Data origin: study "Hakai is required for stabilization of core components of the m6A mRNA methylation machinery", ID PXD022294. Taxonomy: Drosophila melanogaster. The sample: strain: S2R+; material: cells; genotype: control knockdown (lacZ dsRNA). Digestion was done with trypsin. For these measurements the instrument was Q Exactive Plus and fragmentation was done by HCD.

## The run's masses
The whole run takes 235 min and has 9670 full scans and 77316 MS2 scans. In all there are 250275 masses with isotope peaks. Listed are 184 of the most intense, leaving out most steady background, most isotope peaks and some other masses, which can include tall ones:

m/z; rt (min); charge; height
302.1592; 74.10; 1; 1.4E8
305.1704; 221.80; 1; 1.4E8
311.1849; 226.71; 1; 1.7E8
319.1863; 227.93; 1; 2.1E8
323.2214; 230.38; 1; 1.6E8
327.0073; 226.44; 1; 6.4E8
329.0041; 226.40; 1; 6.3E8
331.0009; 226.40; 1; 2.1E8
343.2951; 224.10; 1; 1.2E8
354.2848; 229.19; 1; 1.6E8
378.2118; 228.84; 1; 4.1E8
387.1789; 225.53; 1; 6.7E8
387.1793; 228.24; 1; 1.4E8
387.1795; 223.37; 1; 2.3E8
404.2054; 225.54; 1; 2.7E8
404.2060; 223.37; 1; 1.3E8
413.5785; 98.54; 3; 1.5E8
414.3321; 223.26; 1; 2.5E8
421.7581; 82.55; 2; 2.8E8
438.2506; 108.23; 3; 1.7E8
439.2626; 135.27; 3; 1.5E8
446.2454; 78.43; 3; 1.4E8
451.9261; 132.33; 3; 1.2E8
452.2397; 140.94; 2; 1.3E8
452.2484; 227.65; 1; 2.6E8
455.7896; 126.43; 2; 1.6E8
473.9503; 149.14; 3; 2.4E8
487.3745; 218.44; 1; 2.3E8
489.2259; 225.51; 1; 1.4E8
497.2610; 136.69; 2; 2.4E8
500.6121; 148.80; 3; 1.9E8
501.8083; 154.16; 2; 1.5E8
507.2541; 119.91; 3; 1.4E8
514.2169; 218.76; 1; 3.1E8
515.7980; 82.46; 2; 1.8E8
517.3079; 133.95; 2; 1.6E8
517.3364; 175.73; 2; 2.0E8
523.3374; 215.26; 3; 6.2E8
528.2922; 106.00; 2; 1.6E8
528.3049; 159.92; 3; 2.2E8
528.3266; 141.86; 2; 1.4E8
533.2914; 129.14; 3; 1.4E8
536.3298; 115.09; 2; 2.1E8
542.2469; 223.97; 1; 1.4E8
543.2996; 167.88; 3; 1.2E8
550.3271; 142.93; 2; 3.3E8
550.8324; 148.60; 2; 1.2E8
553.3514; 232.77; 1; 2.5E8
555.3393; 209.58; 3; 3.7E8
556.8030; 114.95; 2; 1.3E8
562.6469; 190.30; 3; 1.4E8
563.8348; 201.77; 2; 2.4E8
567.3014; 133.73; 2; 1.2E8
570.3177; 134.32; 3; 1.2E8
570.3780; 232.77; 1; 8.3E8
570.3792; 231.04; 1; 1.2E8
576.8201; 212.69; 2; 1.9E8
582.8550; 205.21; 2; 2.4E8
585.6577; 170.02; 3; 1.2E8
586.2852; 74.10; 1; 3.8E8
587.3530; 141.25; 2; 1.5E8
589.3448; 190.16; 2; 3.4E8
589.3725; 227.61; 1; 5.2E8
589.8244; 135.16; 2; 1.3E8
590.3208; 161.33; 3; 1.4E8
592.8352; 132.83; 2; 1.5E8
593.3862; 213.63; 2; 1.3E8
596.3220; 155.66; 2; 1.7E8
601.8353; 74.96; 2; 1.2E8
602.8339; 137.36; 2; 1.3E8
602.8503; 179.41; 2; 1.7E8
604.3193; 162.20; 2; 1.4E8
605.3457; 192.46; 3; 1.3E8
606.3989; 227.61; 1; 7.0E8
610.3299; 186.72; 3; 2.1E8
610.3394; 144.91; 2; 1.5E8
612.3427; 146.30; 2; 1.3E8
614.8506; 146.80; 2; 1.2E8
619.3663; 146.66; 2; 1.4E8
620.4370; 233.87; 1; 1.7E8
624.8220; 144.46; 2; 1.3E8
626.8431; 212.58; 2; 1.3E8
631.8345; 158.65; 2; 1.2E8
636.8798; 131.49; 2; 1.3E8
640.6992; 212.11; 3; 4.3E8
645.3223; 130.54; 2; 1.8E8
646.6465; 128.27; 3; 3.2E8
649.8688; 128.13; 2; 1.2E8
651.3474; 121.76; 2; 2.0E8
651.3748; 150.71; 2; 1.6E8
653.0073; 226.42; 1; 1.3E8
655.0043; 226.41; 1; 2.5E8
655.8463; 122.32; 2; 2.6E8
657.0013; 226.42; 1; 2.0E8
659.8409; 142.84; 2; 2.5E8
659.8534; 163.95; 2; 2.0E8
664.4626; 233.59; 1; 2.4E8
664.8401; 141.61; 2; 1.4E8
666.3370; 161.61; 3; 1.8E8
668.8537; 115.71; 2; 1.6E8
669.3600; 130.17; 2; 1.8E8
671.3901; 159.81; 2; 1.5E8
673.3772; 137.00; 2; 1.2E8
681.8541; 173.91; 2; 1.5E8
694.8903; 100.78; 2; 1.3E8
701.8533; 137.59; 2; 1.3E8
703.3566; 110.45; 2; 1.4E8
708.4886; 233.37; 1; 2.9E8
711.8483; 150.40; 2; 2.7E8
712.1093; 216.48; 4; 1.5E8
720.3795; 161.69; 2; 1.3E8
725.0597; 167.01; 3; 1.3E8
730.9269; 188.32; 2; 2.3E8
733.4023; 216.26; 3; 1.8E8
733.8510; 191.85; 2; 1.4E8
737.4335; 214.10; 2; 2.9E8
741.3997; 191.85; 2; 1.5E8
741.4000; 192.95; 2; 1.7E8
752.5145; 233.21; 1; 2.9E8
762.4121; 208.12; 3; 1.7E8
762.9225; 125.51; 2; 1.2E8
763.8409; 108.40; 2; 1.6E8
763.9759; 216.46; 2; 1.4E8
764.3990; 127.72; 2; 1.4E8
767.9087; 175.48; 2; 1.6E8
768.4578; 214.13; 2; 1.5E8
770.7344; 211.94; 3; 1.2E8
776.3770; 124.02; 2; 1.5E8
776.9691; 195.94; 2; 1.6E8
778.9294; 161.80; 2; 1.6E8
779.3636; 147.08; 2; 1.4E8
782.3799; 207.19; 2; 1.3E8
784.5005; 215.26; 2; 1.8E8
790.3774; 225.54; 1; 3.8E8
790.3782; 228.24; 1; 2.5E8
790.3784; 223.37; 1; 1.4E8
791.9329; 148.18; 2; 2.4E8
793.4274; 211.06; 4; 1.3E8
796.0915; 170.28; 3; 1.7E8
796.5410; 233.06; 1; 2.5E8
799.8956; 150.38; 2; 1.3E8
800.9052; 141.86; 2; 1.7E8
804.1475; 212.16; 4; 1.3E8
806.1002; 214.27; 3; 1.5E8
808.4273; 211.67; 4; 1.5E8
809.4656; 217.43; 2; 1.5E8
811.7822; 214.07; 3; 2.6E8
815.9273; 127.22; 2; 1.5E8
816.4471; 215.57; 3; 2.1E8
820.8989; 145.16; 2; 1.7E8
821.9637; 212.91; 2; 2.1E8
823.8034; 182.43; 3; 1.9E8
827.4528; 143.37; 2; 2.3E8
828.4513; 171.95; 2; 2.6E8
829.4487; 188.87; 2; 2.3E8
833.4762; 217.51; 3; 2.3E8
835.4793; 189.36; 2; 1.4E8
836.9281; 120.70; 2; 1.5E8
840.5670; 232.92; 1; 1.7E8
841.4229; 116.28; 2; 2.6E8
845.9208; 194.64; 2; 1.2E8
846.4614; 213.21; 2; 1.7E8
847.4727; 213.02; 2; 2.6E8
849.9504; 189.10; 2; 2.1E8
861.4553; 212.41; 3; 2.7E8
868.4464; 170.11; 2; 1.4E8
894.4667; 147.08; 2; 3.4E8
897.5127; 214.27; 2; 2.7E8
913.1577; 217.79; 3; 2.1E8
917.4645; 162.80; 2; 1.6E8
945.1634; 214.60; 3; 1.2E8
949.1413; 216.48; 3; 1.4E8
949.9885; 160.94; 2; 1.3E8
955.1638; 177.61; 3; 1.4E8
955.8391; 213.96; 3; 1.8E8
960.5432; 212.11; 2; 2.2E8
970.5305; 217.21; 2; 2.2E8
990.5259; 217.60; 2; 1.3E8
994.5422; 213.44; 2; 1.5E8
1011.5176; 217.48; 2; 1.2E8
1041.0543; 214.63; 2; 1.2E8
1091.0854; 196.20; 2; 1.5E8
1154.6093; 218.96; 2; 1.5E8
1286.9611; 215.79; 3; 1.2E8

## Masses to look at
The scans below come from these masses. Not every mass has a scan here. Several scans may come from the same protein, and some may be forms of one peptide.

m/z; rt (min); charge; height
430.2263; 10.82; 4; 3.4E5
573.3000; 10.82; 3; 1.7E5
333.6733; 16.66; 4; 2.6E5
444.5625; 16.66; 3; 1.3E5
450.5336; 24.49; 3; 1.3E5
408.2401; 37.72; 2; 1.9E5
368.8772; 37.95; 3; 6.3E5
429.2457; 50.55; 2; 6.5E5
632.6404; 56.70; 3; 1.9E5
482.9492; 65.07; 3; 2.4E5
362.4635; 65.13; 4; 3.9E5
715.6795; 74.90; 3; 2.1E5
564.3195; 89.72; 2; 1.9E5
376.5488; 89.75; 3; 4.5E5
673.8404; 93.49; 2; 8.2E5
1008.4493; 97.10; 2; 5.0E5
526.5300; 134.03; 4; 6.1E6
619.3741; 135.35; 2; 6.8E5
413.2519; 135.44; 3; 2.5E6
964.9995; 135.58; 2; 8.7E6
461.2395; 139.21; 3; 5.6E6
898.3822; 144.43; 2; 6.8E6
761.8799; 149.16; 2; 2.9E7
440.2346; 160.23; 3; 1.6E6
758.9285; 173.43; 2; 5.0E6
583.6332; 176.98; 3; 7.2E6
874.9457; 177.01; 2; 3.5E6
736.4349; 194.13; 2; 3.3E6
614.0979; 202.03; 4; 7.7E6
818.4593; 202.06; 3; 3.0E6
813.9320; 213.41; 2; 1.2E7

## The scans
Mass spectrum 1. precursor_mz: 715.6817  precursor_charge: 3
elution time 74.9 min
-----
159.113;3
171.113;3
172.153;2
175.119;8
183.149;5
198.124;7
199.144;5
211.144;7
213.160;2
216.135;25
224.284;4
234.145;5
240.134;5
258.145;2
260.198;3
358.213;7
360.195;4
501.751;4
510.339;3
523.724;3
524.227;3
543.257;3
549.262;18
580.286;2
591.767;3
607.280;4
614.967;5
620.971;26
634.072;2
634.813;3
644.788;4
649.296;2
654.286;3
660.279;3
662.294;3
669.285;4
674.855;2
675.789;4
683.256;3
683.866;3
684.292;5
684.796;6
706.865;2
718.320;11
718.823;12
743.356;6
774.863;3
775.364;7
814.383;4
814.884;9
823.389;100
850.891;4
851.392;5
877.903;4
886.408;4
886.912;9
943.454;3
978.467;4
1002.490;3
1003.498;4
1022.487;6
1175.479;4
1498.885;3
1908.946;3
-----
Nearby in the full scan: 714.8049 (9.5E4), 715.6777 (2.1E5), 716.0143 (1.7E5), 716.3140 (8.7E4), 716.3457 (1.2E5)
Potential peptides: unassigned

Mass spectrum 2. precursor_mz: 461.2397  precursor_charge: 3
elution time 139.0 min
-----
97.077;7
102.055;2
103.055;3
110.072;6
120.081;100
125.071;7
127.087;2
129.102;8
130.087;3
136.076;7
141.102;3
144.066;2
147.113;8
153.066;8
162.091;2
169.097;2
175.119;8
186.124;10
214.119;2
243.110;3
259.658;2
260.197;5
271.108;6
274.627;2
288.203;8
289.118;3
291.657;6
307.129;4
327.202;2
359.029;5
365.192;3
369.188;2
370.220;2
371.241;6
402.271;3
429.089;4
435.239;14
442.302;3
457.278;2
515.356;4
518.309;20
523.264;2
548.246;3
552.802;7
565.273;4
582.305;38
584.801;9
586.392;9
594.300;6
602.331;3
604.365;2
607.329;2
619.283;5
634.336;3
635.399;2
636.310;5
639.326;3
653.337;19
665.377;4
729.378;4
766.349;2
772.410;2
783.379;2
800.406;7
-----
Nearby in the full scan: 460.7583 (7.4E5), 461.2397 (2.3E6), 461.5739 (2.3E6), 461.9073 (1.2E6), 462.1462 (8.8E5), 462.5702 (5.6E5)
Potential peptides:
#1 NVRPDAFFM[Oxidation]LR 0.99
From: Integrator complex subunit 1 (IntS1, Q9W1C5)
Marked peaks: 120.081: immonium F; 175.119: y1; 186.124: a2; 214.119: b2; 288.203: y2; 291.657: b5^2+; 365.192: y5^2+; 369.188: int RPD; 370.220: b3; 371.241: y3-CH4SO; 435.239: y3; 518.309: y4-CH4SO; 552.802: y9-CH4SO^2+; 565.273: b5-NH3; 582.305: b5; 584.801: y9^2+; 634.336: y10^2+; 636.310: b6-NH3; 653.337: b6; 665.377: y5-CH4SO; 729.378: y5; 772.410: a7; 783.379: b7-NH3; 800.406: b7

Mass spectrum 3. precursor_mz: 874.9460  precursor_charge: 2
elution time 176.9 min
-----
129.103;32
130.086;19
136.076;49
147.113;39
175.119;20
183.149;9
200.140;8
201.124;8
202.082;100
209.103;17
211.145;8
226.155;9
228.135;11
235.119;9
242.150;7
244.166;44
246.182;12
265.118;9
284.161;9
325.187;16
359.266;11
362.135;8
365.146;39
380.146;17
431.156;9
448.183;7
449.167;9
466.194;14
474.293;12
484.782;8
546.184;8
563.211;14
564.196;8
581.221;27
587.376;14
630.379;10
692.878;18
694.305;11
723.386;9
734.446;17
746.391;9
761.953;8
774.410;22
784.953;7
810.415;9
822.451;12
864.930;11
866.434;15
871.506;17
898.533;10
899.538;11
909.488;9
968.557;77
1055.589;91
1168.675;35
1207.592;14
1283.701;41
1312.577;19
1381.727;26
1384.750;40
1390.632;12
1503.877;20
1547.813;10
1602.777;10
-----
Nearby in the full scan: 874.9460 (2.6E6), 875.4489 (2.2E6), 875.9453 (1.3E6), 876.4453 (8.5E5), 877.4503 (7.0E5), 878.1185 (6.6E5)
Potential peptides:
#1 SNYTDISPHFLDLVK 0.99
From: Integrator complex subunit 1 (IntS1, Q9W1C5)
Marked peaks: 129.103: y1-H2O; 130.086: y1-NH3; 136.076: immonium Y; 147.113: y1; 201.124: int IS; 202.082: b2; 235.119: int PH; 246.182: y2; 265.118: int YT; 359.266: y3; 362.135: int YTD-H2O; 365.146: b3; 380.146: int YTD; 448.183: b4-H2O; 449.167: b4-NH3; 466.194: b4; 474.293: y4; 484.782: y8^2+; 563.211: b5-H2O; 564.196: b5-NH3; 581.221: b5; 587.376: y5; 692.878: y12^2+; 694.305: b6; 723.386: int PHFLDL; 734.446: y6; 774.410: y13^2+; 866.434: parent-NH3^2+; 871.506: y7; 968.557: y8; 1055.589: y9; 1168.675: y10; 1283.701: y11; 1384.750: y12; 1390.632: b12; 1547.813: y13; 1602.777: b14

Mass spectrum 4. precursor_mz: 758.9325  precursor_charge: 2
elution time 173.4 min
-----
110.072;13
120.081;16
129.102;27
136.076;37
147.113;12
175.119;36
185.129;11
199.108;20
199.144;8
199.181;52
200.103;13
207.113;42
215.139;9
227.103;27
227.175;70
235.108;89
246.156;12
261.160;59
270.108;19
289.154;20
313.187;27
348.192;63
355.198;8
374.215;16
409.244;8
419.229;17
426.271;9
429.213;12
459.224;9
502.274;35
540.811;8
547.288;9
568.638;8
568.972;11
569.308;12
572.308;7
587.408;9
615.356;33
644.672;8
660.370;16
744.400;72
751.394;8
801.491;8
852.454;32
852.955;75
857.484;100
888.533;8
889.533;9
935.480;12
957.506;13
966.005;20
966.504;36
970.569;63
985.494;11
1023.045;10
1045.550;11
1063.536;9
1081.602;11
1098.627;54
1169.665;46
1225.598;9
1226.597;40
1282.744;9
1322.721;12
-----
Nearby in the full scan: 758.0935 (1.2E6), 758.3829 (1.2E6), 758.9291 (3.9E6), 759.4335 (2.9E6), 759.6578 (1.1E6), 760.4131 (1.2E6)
Potential peptides:
#1 AYLAQLIEIQQAR 0.90
From: Integrator complex subunit 1 (IntS1, Q9W1C5)
Marked peaks: 136.076: immonium Y; 175.119: y1; 185.129: int LA; 199.181: int LI-CO; 200.103: int AQ; 207.113: a2; 227.175: int LI; 235.108: b2; 246.156: y2; 313.187: int LAQ; 348.192: b3; 374.215: y3; 419.229: b4; 426.271: int LAQL; 502.274: y4; 540.811: y9-H2O^2+; 547.288: b5; 615.356: y5; 660.370: b6; 744.400: y6; 857.484: y7; 970.569: y8; 1081.602: y9-NH3; 1098.627: y9; 1169.665: y10; 1282.744: y11

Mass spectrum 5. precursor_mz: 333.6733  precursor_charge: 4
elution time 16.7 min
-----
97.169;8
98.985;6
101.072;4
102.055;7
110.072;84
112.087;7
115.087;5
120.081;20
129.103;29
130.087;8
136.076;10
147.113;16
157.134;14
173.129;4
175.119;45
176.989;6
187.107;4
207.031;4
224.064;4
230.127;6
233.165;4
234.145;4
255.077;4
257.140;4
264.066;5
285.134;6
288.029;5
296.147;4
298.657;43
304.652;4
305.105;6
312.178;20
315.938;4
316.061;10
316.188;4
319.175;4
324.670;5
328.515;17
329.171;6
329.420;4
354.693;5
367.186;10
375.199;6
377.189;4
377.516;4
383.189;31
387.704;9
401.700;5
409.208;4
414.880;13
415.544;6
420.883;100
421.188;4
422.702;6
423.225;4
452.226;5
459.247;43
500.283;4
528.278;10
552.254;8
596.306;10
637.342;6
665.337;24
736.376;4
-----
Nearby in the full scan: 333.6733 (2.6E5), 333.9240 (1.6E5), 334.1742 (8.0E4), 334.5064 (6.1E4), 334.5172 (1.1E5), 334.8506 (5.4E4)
Potential peptides:
#1 ALREEHHFHR 0.99
From: Integrator complex subunit 1 (IntS1, Q9W1C5)
Marked peaks: 102.055: immonium E; 110.072: immonium H; 112.087: immonium R-NH3; 120.081: immonium F; 157.134: a2; 175.119: y1; 230.127: y3^2+; 257.140: int HF-CO; 285.134: int HF; 298.657: y4^2+; 312.178: y2; 329.171: parent-H2O^4+; 329.420: parent-NH3^4+; 367.186: y5^2+; 383.189: y8^3+; 420.883: y9^3+; 422.702: y6-H2O^2+; 459.247: y3; 528.278: int LREE; 552.254: int REEH; 596.306: y4; 736.376: b6

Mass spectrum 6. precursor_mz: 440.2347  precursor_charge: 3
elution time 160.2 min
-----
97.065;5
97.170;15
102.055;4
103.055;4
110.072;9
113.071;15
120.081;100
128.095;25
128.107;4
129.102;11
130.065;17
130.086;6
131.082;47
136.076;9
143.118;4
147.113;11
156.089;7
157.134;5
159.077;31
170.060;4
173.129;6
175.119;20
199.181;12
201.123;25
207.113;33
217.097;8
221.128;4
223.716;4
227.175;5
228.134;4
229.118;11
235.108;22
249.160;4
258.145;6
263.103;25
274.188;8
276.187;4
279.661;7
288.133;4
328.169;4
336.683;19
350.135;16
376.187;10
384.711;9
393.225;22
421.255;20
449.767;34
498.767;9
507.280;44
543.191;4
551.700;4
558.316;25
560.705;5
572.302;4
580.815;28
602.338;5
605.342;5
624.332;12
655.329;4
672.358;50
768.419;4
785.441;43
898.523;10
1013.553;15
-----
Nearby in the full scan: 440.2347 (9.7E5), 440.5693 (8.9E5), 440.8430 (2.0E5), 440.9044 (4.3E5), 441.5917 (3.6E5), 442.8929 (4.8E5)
Potential peptides:
#1 ASFDIINHFVR 0.99
From: LD47550p (Dmel\CG1671, Q7JQT9)
Marked peaks: 110.072: immonium H; 120.081: immonium F; 131.082: a2; 159.077: b2; 175.119: y1; 199.181: int II-CO; 201.123: int DI-CO; 207.113: int SF-CO; 217.097: int SF-H2O; 227.175: int II; 228.134: int IN; 229.118: int DI; 235.108: int SF; 263.103: int FD; 274.188: y2; 279.661: y4^2+; 288.133: b3-H2O; 328.169: y5-NH3^2+; 336.683: y5^2+; 350.135: int SFD; 376.187: int FDI; 384.711: y6-NH3^2+; 393.225: y6^2+; 421.255: y3; 449.767: y7^2+; 498.767: y8-NH3^2+; 507.280: y8^2+; 558.316: y4; 572.302: y9-NH3^2+; 580.815: y9^2+; 624.332: y10^2+; 655.329: y5-NH3; 672.358: y5; 768.419: y6-NH3; 785.441: y6; 898.523: y7; 1013.553: y8

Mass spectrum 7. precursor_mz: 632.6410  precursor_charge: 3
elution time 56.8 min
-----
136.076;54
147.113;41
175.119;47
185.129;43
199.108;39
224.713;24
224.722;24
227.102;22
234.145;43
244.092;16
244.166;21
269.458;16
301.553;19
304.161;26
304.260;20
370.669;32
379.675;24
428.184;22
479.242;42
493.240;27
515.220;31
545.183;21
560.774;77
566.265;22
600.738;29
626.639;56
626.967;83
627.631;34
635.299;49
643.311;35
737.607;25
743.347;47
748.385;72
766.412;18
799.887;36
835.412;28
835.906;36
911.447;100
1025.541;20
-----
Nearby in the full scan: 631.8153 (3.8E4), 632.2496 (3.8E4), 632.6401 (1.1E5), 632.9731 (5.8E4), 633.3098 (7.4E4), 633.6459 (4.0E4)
Potential peptides:
#1 RDENKDNLYLNESASK 0.99
From: LD31322p (Dmel\CG12301, Q9VUR2)
Marked peaks: 136.076: immonium Y; 147.113: y1; 234.145: y2; 244.092: int EN; 370.669: b6-H2O^2+; 379.675: b6^2+; 428.184: b7-NH3^2+; 493.240: b8^2+; 515.220: b4; 626.639: parent-H2O^3+; 626.967: parent-NH3^3+; 635.299: y6; 643.311: b5; 748.385: y7; 911.447: y8

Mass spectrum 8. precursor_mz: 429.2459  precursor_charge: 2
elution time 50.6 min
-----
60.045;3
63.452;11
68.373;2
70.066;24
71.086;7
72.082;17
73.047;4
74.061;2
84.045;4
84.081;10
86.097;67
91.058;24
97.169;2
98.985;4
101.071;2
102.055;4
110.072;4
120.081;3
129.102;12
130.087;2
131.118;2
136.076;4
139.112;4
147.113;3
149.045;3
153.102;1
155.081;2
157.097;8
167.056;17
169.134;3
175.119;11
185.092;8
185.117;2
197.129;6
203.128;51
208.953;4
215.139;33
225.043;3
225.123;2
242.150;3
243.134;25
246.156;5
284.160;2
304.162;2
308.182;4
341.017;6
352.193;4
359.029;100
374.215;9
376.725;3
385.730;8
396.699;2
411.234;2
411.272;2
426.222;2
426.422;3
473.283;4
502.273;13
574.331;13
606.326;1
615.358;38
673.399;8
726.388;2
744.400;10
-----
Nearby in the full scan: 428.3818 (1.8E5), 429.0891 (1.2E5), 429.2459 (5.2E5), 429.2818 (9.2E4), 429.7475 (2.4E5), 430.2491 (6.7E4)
Potential peptides:
#1 LELQQAR 0.45
#2 IEIQQAR 0.45
These differ only by I and L, which have the same mass.
From: Integrator complex subunit 1 (IntS1, Q9W1C5) (or a close relative)
Marked peaks (best match): 84.045: immonium E-H2O; 86.097: immonium L/I; 101.071: immonium Q; 102.055: immonium E; 175.119: y1; 215.139: a2; 225.123: b2-H2O; 243.134: b2; 246.156: y2; 308.182: y5^2+; 374.215: y3; 502.273: y4; 615.358: y5; 726.388: y6-H2O; 744.400: y6

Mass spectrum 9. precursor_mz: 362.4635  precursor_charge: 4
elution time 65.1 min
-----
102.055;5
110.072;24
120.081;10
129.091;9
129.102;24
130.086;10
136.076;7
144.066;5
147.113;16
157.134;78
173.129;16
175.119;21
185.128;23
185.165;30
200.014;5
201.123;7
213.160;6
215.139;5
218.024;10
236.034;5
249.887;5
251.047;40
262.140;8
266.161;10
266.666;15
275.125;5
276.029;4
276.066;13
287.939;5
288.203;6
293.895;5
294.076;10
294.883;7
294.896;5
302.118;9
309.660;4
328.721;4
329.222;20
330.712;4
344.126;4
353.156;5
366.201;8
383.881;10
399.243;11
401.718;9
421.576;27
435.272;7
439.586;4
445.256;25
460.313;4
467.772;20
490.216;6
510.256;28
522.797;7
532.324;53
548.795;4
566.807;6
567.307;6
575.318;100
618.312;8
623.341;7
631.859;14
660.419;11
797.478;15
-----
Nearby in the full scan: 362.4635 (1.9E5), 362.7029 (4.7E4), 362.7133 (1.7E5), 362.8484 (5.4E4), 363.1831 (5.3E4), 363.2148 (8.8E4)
Potential peptides:
#1 LALSQHHKPFLR 0.99
From: Uncharacterized protein, isoform G (Dmel\CG10543, A0A6M3Q7L9)
Marked peaks: 110.072: immonium H; 120.081: immonium F; 157.134: a2; 173.129: int LS-CO; 175.119: y1; 185.128: b2; 201.123: int LS; 266.161: int HK; 266.666: y4^2+; 275.125: int HH; 288.203: y2; 330.712: y5^2+; 353.156: int SQH; 383.881: y9^3+; 399.243: y6^2+; 421.576: y10^3+; 435.272: y3; 445.256: y11^3+; 467.772: y7^2+; 490.216: int SQHH; 532.324: y4; 566.807: y9-NH3^2+; 567.307: y9-NH3^2+ iso1; 575.318: y9^2+; 623.341: y10-NH3^2+; 631.859: y10^2+; 660.419: y5; 797.478: y6

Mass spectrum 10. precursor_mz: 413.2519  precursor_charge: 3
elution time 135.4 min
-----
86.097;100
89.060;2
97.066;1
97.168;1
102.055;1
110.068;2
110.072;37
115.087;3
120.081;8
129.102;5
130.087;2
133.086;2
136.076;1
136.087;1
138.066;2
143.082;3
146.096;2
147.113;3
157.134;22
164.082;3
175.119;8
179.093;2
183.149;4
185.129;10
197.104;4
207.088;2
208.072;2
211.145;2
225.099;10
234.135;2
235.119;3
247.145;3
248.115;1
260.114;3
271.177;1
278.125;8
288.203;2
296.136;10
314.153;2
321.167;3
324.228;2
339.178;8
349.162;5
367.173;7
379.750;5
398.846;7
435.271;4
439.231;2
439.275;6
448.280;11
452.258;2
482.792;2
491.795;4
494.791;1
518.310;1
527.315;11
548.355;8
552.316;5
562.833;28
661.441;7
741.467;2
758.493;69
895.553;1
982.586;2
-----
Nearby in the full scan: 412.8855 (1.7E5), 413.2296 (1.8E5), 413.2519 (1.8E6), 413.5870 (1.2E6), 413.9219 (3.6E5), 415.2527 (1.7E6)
Potential peptides:
#1 LAASHPLLFLR 0.99
From: Integrator complex subunit 1 (IntS1, Q9W1C5)
Marked peaks: 86.097: immonium L/I; 110.072: immonium H; 115.087: int AA-CO; 120.081: immonium F; 143.082: int AA; 157.134: a2; 175.119: y1; 183.149: int PL-CO; 185.129: b2; 197.104: int SH-CO; 207.088: int SH-H2O; 211.145: int PL; 225.099: int SH; 235.119: int HP; 271.177: y2-NH3; 278.125: int ASH-H2O; 288.203: y2; 296.136: int ASH; 324.228: int PLL; 367.173: int AASH; 379.750: y6^2+; 435.271: y3; 448.280: y7^2+; 482.792: y8-H2O^2+; 491.795: y8^2+; 518.310: y9-H2O^2+; 527.315: y9^2+; 548.355: y4; 562.833: y10^2+; 661.441: y5; 741.467: y6-NH3; 758.493: y6; 895.553: y7; 982.586: y8

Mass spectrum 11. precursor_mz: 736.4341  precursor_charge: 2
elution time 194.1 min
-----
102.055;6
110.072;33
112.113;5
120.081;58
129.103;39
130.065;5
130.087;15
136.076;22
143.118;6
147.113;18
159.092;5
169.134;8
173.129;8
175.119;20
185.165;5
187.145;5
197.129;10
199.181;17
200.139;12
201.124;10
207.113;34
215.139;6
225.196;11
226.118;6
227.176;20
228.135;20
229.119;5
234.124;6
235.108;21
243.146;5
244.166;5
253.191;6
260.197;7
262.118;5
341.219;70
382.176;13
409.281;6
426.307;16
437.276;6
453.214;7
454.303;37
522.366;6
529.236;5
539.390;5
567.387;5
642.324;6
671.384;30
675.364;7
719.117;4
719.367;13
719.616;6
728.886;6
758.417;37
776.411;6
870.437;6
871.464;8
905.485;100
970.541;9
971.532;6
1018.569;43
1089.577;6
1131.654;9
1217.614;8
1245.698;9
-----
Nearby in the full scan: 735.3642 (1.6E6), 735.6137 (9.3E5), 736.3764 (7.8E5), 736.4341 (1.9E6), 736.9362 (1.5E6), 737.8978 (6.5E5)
Potential peptides:
#1 LLNLIFSPSAQIR 0.99
From: Integrator complex subunit 1 (IntS1, Q9W1C5)
Marked peaks: 120.081: immonium F; 175.119: y1; 199.181: a2; 200.139: int LN-CO; 207.113: int FS-CO; 227.176: b2; 228.135: int LN; 235.108: int FS; 341.219: b3; 426.307: a4; 437.276: b4-NH3; 454.303: b4; 539.390: a5; 567.387: b5; 671.384: y6; 758.417: y7; 905.485: y8; 1018.569: y9; 1131.654: y10; 1245.698: y11

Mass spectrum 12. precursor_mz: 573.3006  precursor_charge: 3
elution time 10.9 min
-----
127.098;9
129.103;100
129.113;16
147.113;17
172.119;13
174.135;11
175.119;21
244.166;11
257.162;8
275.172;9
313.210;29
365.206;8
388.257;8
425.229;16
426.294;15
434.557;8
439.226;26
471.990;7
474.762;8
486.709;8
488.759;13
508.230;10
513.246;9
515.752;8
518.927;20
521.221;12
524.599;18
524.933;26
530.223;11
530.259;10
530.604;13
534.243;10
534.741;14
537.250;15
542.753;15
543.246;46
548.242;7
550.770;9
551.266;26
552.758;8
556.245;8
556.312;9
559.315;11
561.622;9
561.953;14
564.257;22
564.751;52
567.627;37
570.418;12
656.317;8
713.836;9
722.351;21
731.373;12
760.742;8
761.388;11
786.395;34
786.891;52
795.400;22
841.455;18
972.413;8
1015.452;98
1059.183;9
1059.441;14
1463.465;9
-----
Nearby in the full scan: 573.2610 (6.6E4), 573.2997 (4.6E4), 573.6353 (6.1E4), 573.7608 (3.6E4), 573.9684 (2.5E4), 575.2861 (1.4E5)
Potential peptides:
#1 KQQFHAHVESHNKK 0.90
From: Uncharacterized protein, isoform G (Dmel\CG10543, A0A6M3Q7L9)
Marked peaks: 129.103: y1-H2O; 147.113: y1; 257.162: b2; 439.226: b7^2+; 488.759: b8^2+; 530.604: y13^3+; 567.627: parent-NH3^3+; 656.317: b11-H2O^2+; 713.836: b12-NH3^2+; 722.351: b12^2+; 731.373: y12^2+; 786.395: b13^2+; 786.891: y13-NH3^2+; 795.400: y13^2+; 841.455: y7

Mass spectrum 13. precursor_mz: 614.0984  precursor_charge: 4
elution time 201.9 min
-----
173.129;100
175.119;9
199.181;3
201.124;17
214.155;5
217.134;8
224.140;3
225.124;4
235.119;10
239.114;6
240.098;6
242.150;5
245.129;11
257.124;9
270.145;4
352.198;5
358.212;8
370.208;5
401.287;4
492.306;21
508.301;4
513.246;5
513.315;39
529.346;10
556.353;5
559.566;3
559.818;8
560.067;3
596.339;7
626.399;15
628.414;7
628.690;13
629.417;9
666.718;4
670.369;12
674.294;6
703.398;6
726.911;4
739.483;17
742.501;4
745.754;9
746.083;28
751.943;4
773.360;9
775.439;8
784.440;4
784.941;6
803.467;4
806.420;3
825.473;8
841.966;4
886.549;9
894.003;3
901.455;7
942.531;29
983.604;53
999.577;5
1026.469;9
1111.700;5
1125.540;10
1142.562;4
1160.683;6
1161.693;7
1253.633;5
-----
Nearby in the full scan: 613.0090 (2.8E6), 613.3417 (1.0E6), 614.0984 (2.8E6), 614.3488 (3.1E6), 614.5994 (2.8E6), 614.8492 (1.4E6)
Potential peptides:
#1 SLQQIPHFYEVKPFIIPQLR 0.99
From: Integrator complex subunit 1 (IntS1, Q9W1C5)
Marked peaks: 173.129: a2; 175.119: y1; 201.124: b2; 214.155: int LQ-CO; 217.134: int PF-CO; 235.119: int PH; 242.150: int LQ; 245.129: int PF; 257.124: int QQ; 358.212: int PFI; 370.208: int LQQ; 492.306: y8^2+; 513.315: y4; 556.353: y9^2+; 596.339: y14^3+; 626.399: y5; 628.690: y15^3+; 674.294: int PHFYE; 739.483: y6; 751.943: y12^2+; 773.360: int PHFYEV; 825.473: y13^2+; 886.549: y7; 894.003: y14^2+; 942.531: y15^2+; 983.604: y8; 1111.700: y9

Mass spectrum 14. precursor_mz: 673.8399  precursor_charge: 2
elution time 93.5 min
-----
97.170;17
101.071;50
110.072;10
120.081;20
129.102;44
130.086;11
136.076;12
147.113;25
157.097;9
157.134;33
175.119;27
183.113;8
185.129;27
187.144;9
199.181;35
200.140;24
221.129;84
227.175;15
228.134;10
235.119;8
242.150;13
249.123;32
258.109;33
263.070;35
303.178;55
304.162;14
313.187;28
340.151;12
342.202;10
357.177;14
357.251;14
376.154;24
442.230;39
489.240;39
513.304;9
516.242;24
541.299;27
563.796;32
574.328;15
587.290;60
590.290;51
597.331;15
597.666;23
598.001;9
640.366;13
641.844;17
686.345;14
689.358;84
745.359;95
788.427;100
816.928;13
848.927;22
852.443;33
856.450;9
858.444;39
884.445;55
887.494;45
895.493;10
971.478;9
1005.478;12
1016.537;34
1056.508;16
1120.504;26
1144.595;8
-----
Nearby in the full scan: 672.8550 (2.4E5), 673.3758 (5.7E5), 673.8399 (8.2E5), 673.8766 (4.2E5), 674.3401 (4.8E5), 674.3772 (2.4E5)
Potential peptides:
#1 LLDM[Oxidation]LASPNSNR 0.99
From: Integrator complex subunit 1 (IntS1, Q9W1C5)
Marked peaks: 175.119: y1; 199.181: a2; 227.175: b2; 342.202: b3; 376.154: int LDM[Oxidation]; 489.240: b4; 587.290: y5; 641.844: parent-CH4SO^2+; 745.359: y7; 858.444: y8; 971.478: b9; 1005.478: y9; 1056.508: y10-CH4SO; 1120.504: y10

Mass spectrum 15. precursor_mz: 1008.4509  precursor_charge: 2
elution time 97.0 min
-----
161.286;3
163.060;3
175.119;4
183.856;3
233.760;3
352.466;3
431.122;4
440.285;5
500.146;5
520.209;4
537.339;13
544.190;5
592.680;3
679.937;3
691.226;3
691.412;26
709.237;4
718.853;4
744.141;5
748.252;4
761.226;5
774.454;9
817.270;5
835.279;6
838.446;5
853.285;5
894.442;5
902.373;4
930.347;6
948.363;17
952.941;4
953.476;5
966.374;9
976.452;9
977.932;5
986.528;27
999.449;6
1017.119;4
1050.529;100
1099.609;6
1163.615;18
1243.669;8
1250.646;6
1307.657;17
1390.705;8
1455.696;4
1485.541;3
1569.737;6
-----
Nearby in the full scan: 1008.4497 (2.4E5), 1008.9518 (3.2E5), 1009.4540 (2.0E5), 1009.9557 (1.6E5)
Potential peptides:
#1 TSEEDM[Oxidation]GSLPDM[Oxidation]PGPPPVK 0.99
From: Uncharacterized protein, isoform G (Dmel\CG10543, A0A6M3Q7L9)
Marked peaks: 440.285: y4; 537.339: y5; 544.190: b5-H2O; 691.226: b6-H2O; 691.412: y7; 709.237: b6; 718.853: y14-H2O^2+; 748.252: b7-H2O; 774.454: y8-CH4SO; 835.279: b8-H2O; 838.446: y8; 853.285: b8; 902.373: b9-CH4SO; 948.363: b9-H2O; 953.476: y9; 966.374: b9; 976.452: parent-CH4SO^2+; 986.528: y10-CH4SO; 999.449: parent-H2O^2+; 1050.529: y10; 1099.609: y11-CH4SO; 1163.615: y11; 1243.669: y13-CH4SO; 1250.646: y12; 1307.657: y13; 1390.705: y14-CH4SO; 1569.737: y15

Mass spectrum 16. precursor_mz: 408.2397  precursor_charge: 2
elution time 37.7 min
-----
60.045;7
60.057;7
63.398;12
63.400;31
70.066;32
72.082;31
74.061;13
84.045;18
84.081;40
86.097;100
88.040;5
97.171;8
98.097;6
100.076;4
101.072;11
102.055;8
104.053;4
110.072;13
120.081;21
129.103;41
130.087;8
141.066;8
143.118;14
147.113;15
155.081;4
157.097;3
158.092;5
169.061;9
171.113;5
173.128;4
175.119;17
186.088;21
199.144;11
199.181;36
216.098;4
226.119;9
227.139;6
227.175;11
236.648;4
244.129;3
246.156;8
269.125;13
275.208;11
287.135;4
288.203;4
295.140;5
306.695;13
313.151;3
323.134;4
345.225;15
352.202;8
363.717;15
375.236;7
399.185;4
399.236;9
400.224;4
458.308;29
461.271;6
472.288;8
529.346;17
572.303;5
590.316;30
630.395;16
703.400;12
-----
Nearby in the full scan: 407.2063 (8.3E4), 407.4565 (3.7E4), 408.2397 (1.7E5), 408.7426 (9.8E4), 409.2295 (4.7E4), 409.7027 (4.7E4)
Potential peptides:
#1 ANTALVAR 0.99
From: Integrator complex subunit 1 (IntS1, Q9W1C5)
Marked peaks: 72.082: immonium V; 74.061: immonium T; 86.097: immonium L/I; 158.092: a2; 169.061: b2-NH3; 175.119: y1; 186.088: b2; 246.156: y2; 269.125: b3-H2O; 287.135: b3; 306.695: y6-H2O^2+; 345.225: y3; 363.717: y7-H2O^2+; 399.236: parent-H2O^2+; 458.308: y4; 529.346: y5; 630.395: y6

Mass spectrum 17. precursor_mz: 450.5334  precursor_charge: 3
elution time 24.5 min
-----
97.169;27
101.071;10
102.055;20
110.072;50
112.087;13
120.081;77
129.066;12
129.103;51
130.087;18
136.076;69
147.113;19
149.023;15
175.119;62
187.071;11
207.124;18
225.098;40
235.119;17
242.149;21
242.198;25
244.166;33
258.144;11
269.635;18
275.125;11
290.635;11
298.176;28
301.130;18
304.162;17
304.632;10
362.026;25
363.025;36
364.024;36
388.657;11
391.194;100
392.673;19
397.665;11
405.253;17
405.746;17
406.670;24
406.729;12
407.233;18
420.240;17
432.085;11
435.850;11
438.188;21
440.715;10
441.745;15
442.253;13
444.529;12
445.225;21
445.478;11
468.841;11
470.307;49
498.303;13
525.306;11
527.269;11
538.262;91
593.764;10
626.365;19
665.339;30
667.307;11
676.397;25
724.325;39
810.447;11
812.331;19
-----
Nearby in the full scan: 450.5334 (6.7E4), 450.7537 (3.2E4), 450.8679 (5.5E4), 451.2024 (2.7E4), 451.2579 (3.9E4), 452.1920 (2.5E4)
Potential peptides:
#1 YHHSTGEFSER 0.99
From: Uncharacterized protein, isoform G (Dmel\CG10543, A0A6M3Q7L9)
Marked peaks: 102.055: immonium E; 110.072: immonium H; 112.087: immonium R-NH3; 120.081: immonium F; 136.076: immonium Y; 175.119: y1; 187.071: int GE; 225.098: int HS; 269.635: y4^2+; 275.125: int HH; 301.130: b2; 304.162: y2; 304.632: b5-H2O^2+; 391.194: y3; 397.665: b7-H2O^2+; 406.670: b7^2+; 438.188: b3; 444.529: parent-H2O^3+; 538.262: y4; 593.764: y10^2+; 667.307: y5; 724.325: y6; 812.331: b7

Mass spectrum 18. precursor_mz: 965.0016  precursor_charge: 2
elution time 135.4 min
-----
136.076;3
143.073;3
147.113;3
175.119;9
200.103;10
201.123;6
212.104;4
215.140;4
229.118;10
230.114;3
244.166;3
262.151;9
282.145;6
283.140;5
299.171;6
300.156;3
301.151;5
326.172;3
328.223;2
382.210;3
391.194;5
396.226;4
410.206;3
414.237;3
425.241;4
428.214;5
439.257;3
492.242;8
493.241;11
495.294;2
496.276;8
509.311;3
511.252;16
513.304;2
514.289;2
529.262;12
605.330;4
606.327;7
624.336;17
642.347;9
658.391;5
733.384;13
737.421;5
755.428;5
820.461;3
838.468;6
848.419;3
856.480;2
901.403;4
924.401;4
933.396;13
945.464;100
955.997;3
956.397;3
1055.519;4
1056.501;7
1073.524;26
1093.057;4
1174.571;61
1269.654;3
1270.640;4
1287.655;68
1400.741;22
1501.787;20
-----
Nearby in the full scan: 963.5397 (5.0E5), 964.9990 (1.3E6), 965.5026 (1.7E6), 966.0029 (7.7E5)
Potential peptides:
#1 EVAQTILTQPDQLTESR 0.99
From: Integrator complex subunit 1 (IntS1, Q9W1C5)
Marked peaks: 175.119: y1; 200.103: int AQ; 201.123: a2; 212.104: int QT-H2O; 215.140: int TI; 229.118: b2; 230.114: int QT; 262.151: y2; 282.145: b3-H2O; 283.140: int AQT-H2O; 299.171: int VAQ; 300.156: b3; 301.151: int AQT; 328.223: int TIL; 391.194: y3; 410.206: b4-H2O; 414.237: int AQTI; 428.214: b4; 492.242: y4; 511.252: b5-H2O; 529.262: b5; 605.330: y5; 624.336: b6-H2O; 642.347: b6; 733.384: y6; 737.421: b7-H2O; 755.428: b7; 838.468: b8-H2O; 848.419: y7; 856.480: b8; 945.464: y8; 955.997: parent-H2O^2+; 1055.519: y9-H2O; 1056.501: y9-NH3; 1073.524: y9; 1174.571: y10; 1269.654: y11-H2O; 1270.640: y11-NH3; 1287.655: y11; 1400.741: y12; 1501.787: y13

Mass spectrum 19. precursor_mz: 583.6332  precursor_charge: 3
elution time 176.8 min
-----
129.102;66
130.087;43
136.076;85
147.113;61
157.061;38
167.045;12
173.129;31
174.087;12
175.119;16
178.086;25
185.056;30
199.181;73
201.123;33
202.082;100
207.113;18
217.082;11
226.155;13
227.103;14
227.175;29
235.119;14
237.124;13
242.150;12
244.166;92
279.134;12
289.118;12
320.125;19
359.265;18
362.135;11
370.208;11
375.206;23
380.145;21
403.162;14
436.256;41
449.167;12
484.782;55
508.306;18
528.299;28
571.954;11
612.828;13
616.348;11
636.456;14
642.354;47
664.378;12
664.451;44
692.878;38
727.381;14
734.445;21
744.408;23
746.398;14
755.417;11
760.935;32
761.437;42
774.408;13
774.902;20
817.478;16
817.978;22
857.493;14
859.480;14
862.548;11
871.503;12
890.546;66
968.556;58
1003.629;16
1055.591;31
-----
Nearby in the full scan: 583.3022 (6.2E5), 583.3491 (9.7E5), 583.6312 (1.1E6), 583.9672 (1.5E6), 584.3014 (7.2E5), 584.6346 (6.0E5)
Same neutral mass as scan 3, at another charge and at about the same time. The peaks in common include that scan's y3, y6, y7, y8, y8^2+, y9, y12^2+ and y13^2+.
Potential peptides:
#1 SNYTDISPHFLDLVK 0.99
From: Integrator complex subunit 1 (IntS1, Q9W1C5)
Marked peaks: 129.102: y1-H2O; 130.087: y1-NH3; 136.076: immonium Y; 147.113: y1; 174.087: a2; 185.056: b2-NH3; 202.082: b2; 359.265: y3; 362.135: int YTD-H2O; 380.145: int YTD; 436.256: y7^2+; 449.167: b4-NH3; 484.782: y8^2+; 528.299: y9^2+; 642.354: y11^2+; 692.878: y12^2+; 734.445: y6; 774.408: y13^2+; 871.503: y7; 968.556: y8; 1055.591: y9

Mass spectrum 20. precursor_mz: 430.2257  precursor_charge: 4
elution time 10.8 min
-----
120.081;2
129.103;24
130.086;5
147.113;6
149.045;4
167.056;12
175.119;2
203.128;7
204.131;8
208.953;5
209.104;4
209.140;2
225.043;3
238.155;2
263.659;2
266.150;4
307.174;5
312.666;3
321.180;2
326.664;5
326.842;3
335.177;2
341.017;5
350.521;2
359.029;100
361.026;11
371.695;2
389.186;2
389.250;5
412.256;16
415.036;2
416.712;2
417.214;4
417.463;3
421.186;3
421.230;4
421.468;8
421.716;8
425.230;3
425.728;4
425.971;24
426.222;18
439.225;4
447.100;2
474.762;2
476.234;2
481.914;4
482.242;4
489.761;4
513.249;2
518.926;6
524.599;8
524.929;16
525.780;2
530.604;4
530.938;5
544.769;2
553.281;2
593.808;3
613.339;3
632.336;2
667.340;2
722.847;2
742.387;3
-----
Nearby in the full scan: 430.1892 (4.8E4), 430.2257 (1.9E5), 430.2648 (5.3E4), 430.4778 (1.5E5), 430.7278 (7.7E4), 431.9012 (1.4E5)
Same neutral mass as scan 12, at another charge and at about the same time. Shared peaks include scan 12's b7^2+, y1 and y13^3+.
Potential peptides:
#1 KQQFHAHVESHNKK 0.99
From: Uncharacterized protein, isoform G (Dmel\CG10543, A0A6M3Q7L9)
Marked peaks: 120.081: b2-H2O^2+; 129.103: y1-H2O; 130.086: y1-NH3; 147.113: y1; 263.659: y4^2+; 307.174: y5^2+; 326.664: b5-NH3^2+; 326.842: y8^3+; 335.177: b5^2+; 350.521: y9^3+; 371.695: y6^2+; 389.250: y3; 421.230: y7^2+; 425.728: parent-H2O^4+; 425.971: parent-NH3^4+; 426.222: parent-NH3^4+ iso1; 439.225: b7^2+; 489.761: y8^2+; 524.599: b13^3+; 530.604: y13^3+; 530.938: y13^3+ iso1; 544.769: b9-NH3^2+; 553.281: b9^2+; 593.808: y10^2+; 613.339: y5; 667.340: y11^2+; 742.387: y6

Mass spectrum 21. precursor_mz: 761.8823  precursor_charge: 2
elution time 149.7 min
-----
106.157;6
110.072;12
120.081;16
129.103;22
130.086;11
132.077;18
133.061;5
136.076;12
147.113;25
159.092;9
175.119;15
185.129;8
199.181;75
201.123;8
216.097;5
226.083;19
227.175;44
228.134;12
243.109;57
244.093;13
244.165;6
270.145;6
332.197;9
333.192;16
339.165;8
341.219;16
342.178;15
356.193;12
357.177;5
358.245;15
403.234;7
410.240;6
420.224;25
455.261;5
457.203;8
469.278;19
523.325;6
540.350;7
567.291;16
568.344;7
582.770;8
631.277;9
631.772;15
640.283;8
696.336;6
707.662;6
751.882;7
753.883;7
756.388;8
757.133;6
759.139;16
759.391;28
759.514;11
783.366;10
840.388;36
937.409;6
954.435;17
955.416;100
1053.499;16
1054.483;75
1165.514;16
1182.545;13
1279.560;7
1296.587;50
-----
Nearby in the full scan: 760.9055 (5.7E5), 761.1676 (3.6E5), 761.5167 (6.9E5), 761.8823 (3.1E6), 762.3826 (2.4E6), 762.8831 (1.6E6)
Potential peptides: none found

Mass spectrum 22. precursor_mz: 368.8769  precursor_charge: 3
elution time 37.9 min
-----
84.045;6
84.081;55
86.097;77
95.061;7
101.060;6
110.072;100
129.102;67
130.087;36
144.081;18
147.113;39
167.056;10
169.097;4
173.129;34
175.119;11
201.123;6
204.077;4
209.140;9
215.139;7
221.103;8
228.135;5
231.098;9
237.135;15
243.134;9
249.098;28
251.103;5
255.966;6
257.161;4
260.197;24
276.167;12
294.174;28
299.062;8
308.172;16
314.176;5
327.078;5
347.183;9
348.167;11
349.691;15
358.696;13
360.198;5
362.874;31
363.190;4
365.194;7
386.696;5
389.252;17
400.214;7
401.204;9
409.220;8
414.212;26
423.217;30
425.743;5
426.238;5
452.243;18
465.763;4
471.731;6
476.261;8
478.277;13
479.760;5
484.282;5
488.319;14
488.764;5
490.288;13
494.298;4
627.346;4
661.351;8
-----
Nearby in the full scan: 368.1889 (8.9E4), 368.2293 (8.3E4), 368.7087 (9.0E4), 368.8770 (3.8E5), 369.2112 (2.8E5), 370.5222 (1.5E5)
Potential peptides:
#1 HVQLHTEIK 0.99
From: Uncharacterized protein, isoform G (Dmel\CG10543, A0A6M3Q7L9)
Marked peaks: 84.045: immonium E-H2O; 84.081: immonium K-NH3; 86.097: immonium L/I; 110.072: immonium H; 129.102: y1-H2O; 130.087: y1-NH3; 147.113: y1; 209.140: a2; 215.139: int EI-CO; 228.135: int VQ; 231.098: int TE; 237.135: b2; 243.134: int EI; 260.197: y2; 308.172: b5^2+; 314.176: y5^2+; 347.183: b3-H2O; 348.167: b3-NH3; 349.691: b6-H2O^2+; 358.696: b6^2+; 362.874: parent-H2O^3+; 365.194: b3; 414.212: b7-H2O^2+; 423.217: b7^2+; 425.743: y7-H2O^2+; 426.238: y7-NH3^2+; 478.277: b4; 479.760: b8^2+; 484.282: y8^2+; 490.288: y4; 627.346: y5

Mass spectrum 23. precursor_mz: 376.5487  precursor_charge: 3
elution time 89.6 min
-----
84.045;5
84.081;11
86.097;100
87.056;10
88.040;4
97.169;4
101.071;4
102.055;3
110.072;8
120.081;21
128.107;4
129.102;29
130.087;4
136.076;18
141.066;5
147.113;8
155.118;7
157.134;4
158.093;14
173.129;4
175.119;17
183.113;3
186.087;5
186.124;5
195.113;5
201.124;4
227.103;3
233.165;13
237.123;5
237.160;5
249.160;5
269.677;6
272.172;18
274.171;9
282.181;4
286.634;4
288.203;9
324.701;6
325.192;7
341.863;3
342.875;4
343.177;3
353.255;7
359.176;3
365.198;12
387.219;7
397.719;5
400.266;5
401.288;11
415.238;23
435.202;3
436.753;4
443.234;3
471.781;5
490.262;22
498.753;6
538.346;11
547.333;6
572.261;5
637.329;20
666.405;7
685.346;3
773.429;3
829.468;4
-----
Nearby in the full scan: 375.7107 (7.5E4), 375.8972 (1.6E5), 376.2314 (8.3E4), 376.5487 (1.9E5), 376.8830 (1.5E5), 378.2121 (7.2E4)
Potential peptides:
#1 NALYQHIIR 0.99
From: Uncharacterized protein, isoform G (Dmel\CG10543, A0A6M3Q7L9)
Marked peaks: 84.045: immonium Q-NH3; 86.097: immonium L/I; 87.056: a1; 101.071: immonium Q; 110.072: immonium H; 136.076: immonium Y; 158.093: a2; 175.119: y1; 186.087: b2; 269.677: y4^2+; 288.203: y2; 325.192: y5-NH3^2+; 401.288: y3; 415.238: y6^2+; 471.781: y7^2+; 538.346: y4; 666.405: y5; 829.468: y6

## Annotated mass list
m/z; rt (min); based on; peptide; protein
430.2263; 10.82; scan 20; KQQFHAHVESHNKK; Uncharacterized protein, isoform G (A0A6M3Q7L9)
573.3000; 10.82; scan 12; KQQFHAHVESHNKK; Uncharacterized protein, isoform G (A0A6M3Q7L9)
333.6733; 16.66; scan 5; ALREEHHFHR; IntS1
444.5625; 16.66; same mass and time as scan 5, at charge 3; ALREEHHFHR; IntS1
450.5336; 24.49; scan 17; YHHSTGEFSER; Uncharacterized protein, isoform G (A0A6M3Q7L9)
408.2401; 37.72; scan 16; ANTALVAR; IntS1
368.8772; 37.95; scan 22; HVQLHTEIK; Uncharacterized protein, isoform G (A0A6M3Q7L9)
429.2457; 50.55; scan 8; LELQQAR (I or L uncertain); IntS1 (or a close relative)
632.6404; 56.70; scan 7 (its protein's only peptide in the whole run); RDENKDNLYLNESASK; LD31322p (Q9VUR2) (rests on one peptide)
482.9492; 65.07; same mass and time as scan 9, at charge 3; LALSQHHKPFLR; Uncharacterized protein, isoform G (A0A6M3Q7L9)
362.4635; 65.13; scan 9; LALSQHHKPFLR; Uncharacterized protein, isoform G (A0A6M3Q7L9)
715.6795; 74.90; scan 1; unknown; -
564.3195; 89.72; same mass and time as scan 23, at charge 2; NALYQHIIR; Uncharacterized protein, isoform G (A0A6M3Q7L9)
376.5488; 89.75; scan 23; NALYQHIIR; Uncharacterized protein, isoform G (A0A6M3Q7L9)
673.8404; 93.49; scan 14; LLDM[Oxidation]LASPNSNR; IntS1
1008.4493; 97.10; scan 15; TSEEDM[Oxidation]GSLPDM[Oxidation]PGPPPVK; Uncharacterized protein, isoform G (A0A6M3Q7L9)
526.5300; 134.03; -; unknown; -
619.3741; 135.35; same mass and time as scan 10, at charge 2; LAASHPLLFLR; IntS1
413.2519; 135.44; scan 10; LAASHPLLFLR; IntS1
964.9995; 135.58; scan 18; EVAQTILTQPDQLTESR; IntS1
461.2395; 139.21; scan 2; NVRPDAFFM[Oxidation]LR; IntS1
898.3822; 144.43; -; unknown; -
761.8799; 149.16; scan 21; unknown; -
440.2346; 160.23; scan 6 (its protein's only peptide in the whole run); ASFDIINHFVR; LD47550p (Q7JQT9) (rests on one peptide)
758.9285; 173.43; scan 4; AYLAQLIEIQQAR; IntS1
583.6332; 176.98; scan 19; SNYTDISPHFLDLVK; IntS1
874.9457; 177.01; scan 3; SNYTDISPHFLDLVK; IntS1
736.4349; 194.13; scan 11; LLNLIFSPSAQIR; IntS1
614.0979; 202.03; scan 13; SLQQIPHFYEVKPFIIPQLR; IntS1
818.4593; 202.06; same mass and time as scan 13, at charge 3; SLQQIPHFYEVKPFIIPQLR; IntS1
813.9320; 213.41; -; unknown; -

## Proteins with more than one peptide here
- Scans 2, 3, 4, 5, 8, 10, 11, 13, 14, 16, 18 and 19: 11 peptides of Integrator complex subunit 1 (IntS1, Q9W1C5). These scans cover residues 963-982, 1216-1228, 1285-1301, 1311-1322, 1413-1420, 1545-1555, 1691-1701, 1720-1729, 1898-1912 and 1948-1960 of its 2053 residues. 1 of the peptides could also come from a close relative.
- Scans 9, 12, 15, 17, 20, 22 and 23: 6 peptides of Uncharacterized protein, isoform G (Dmel\CG10543, A0A6M3Q7L9). These scans cover residues 254-264, 276-287, 791-804, 850-858, 884-892 and 992-1010 of its 1666 residues.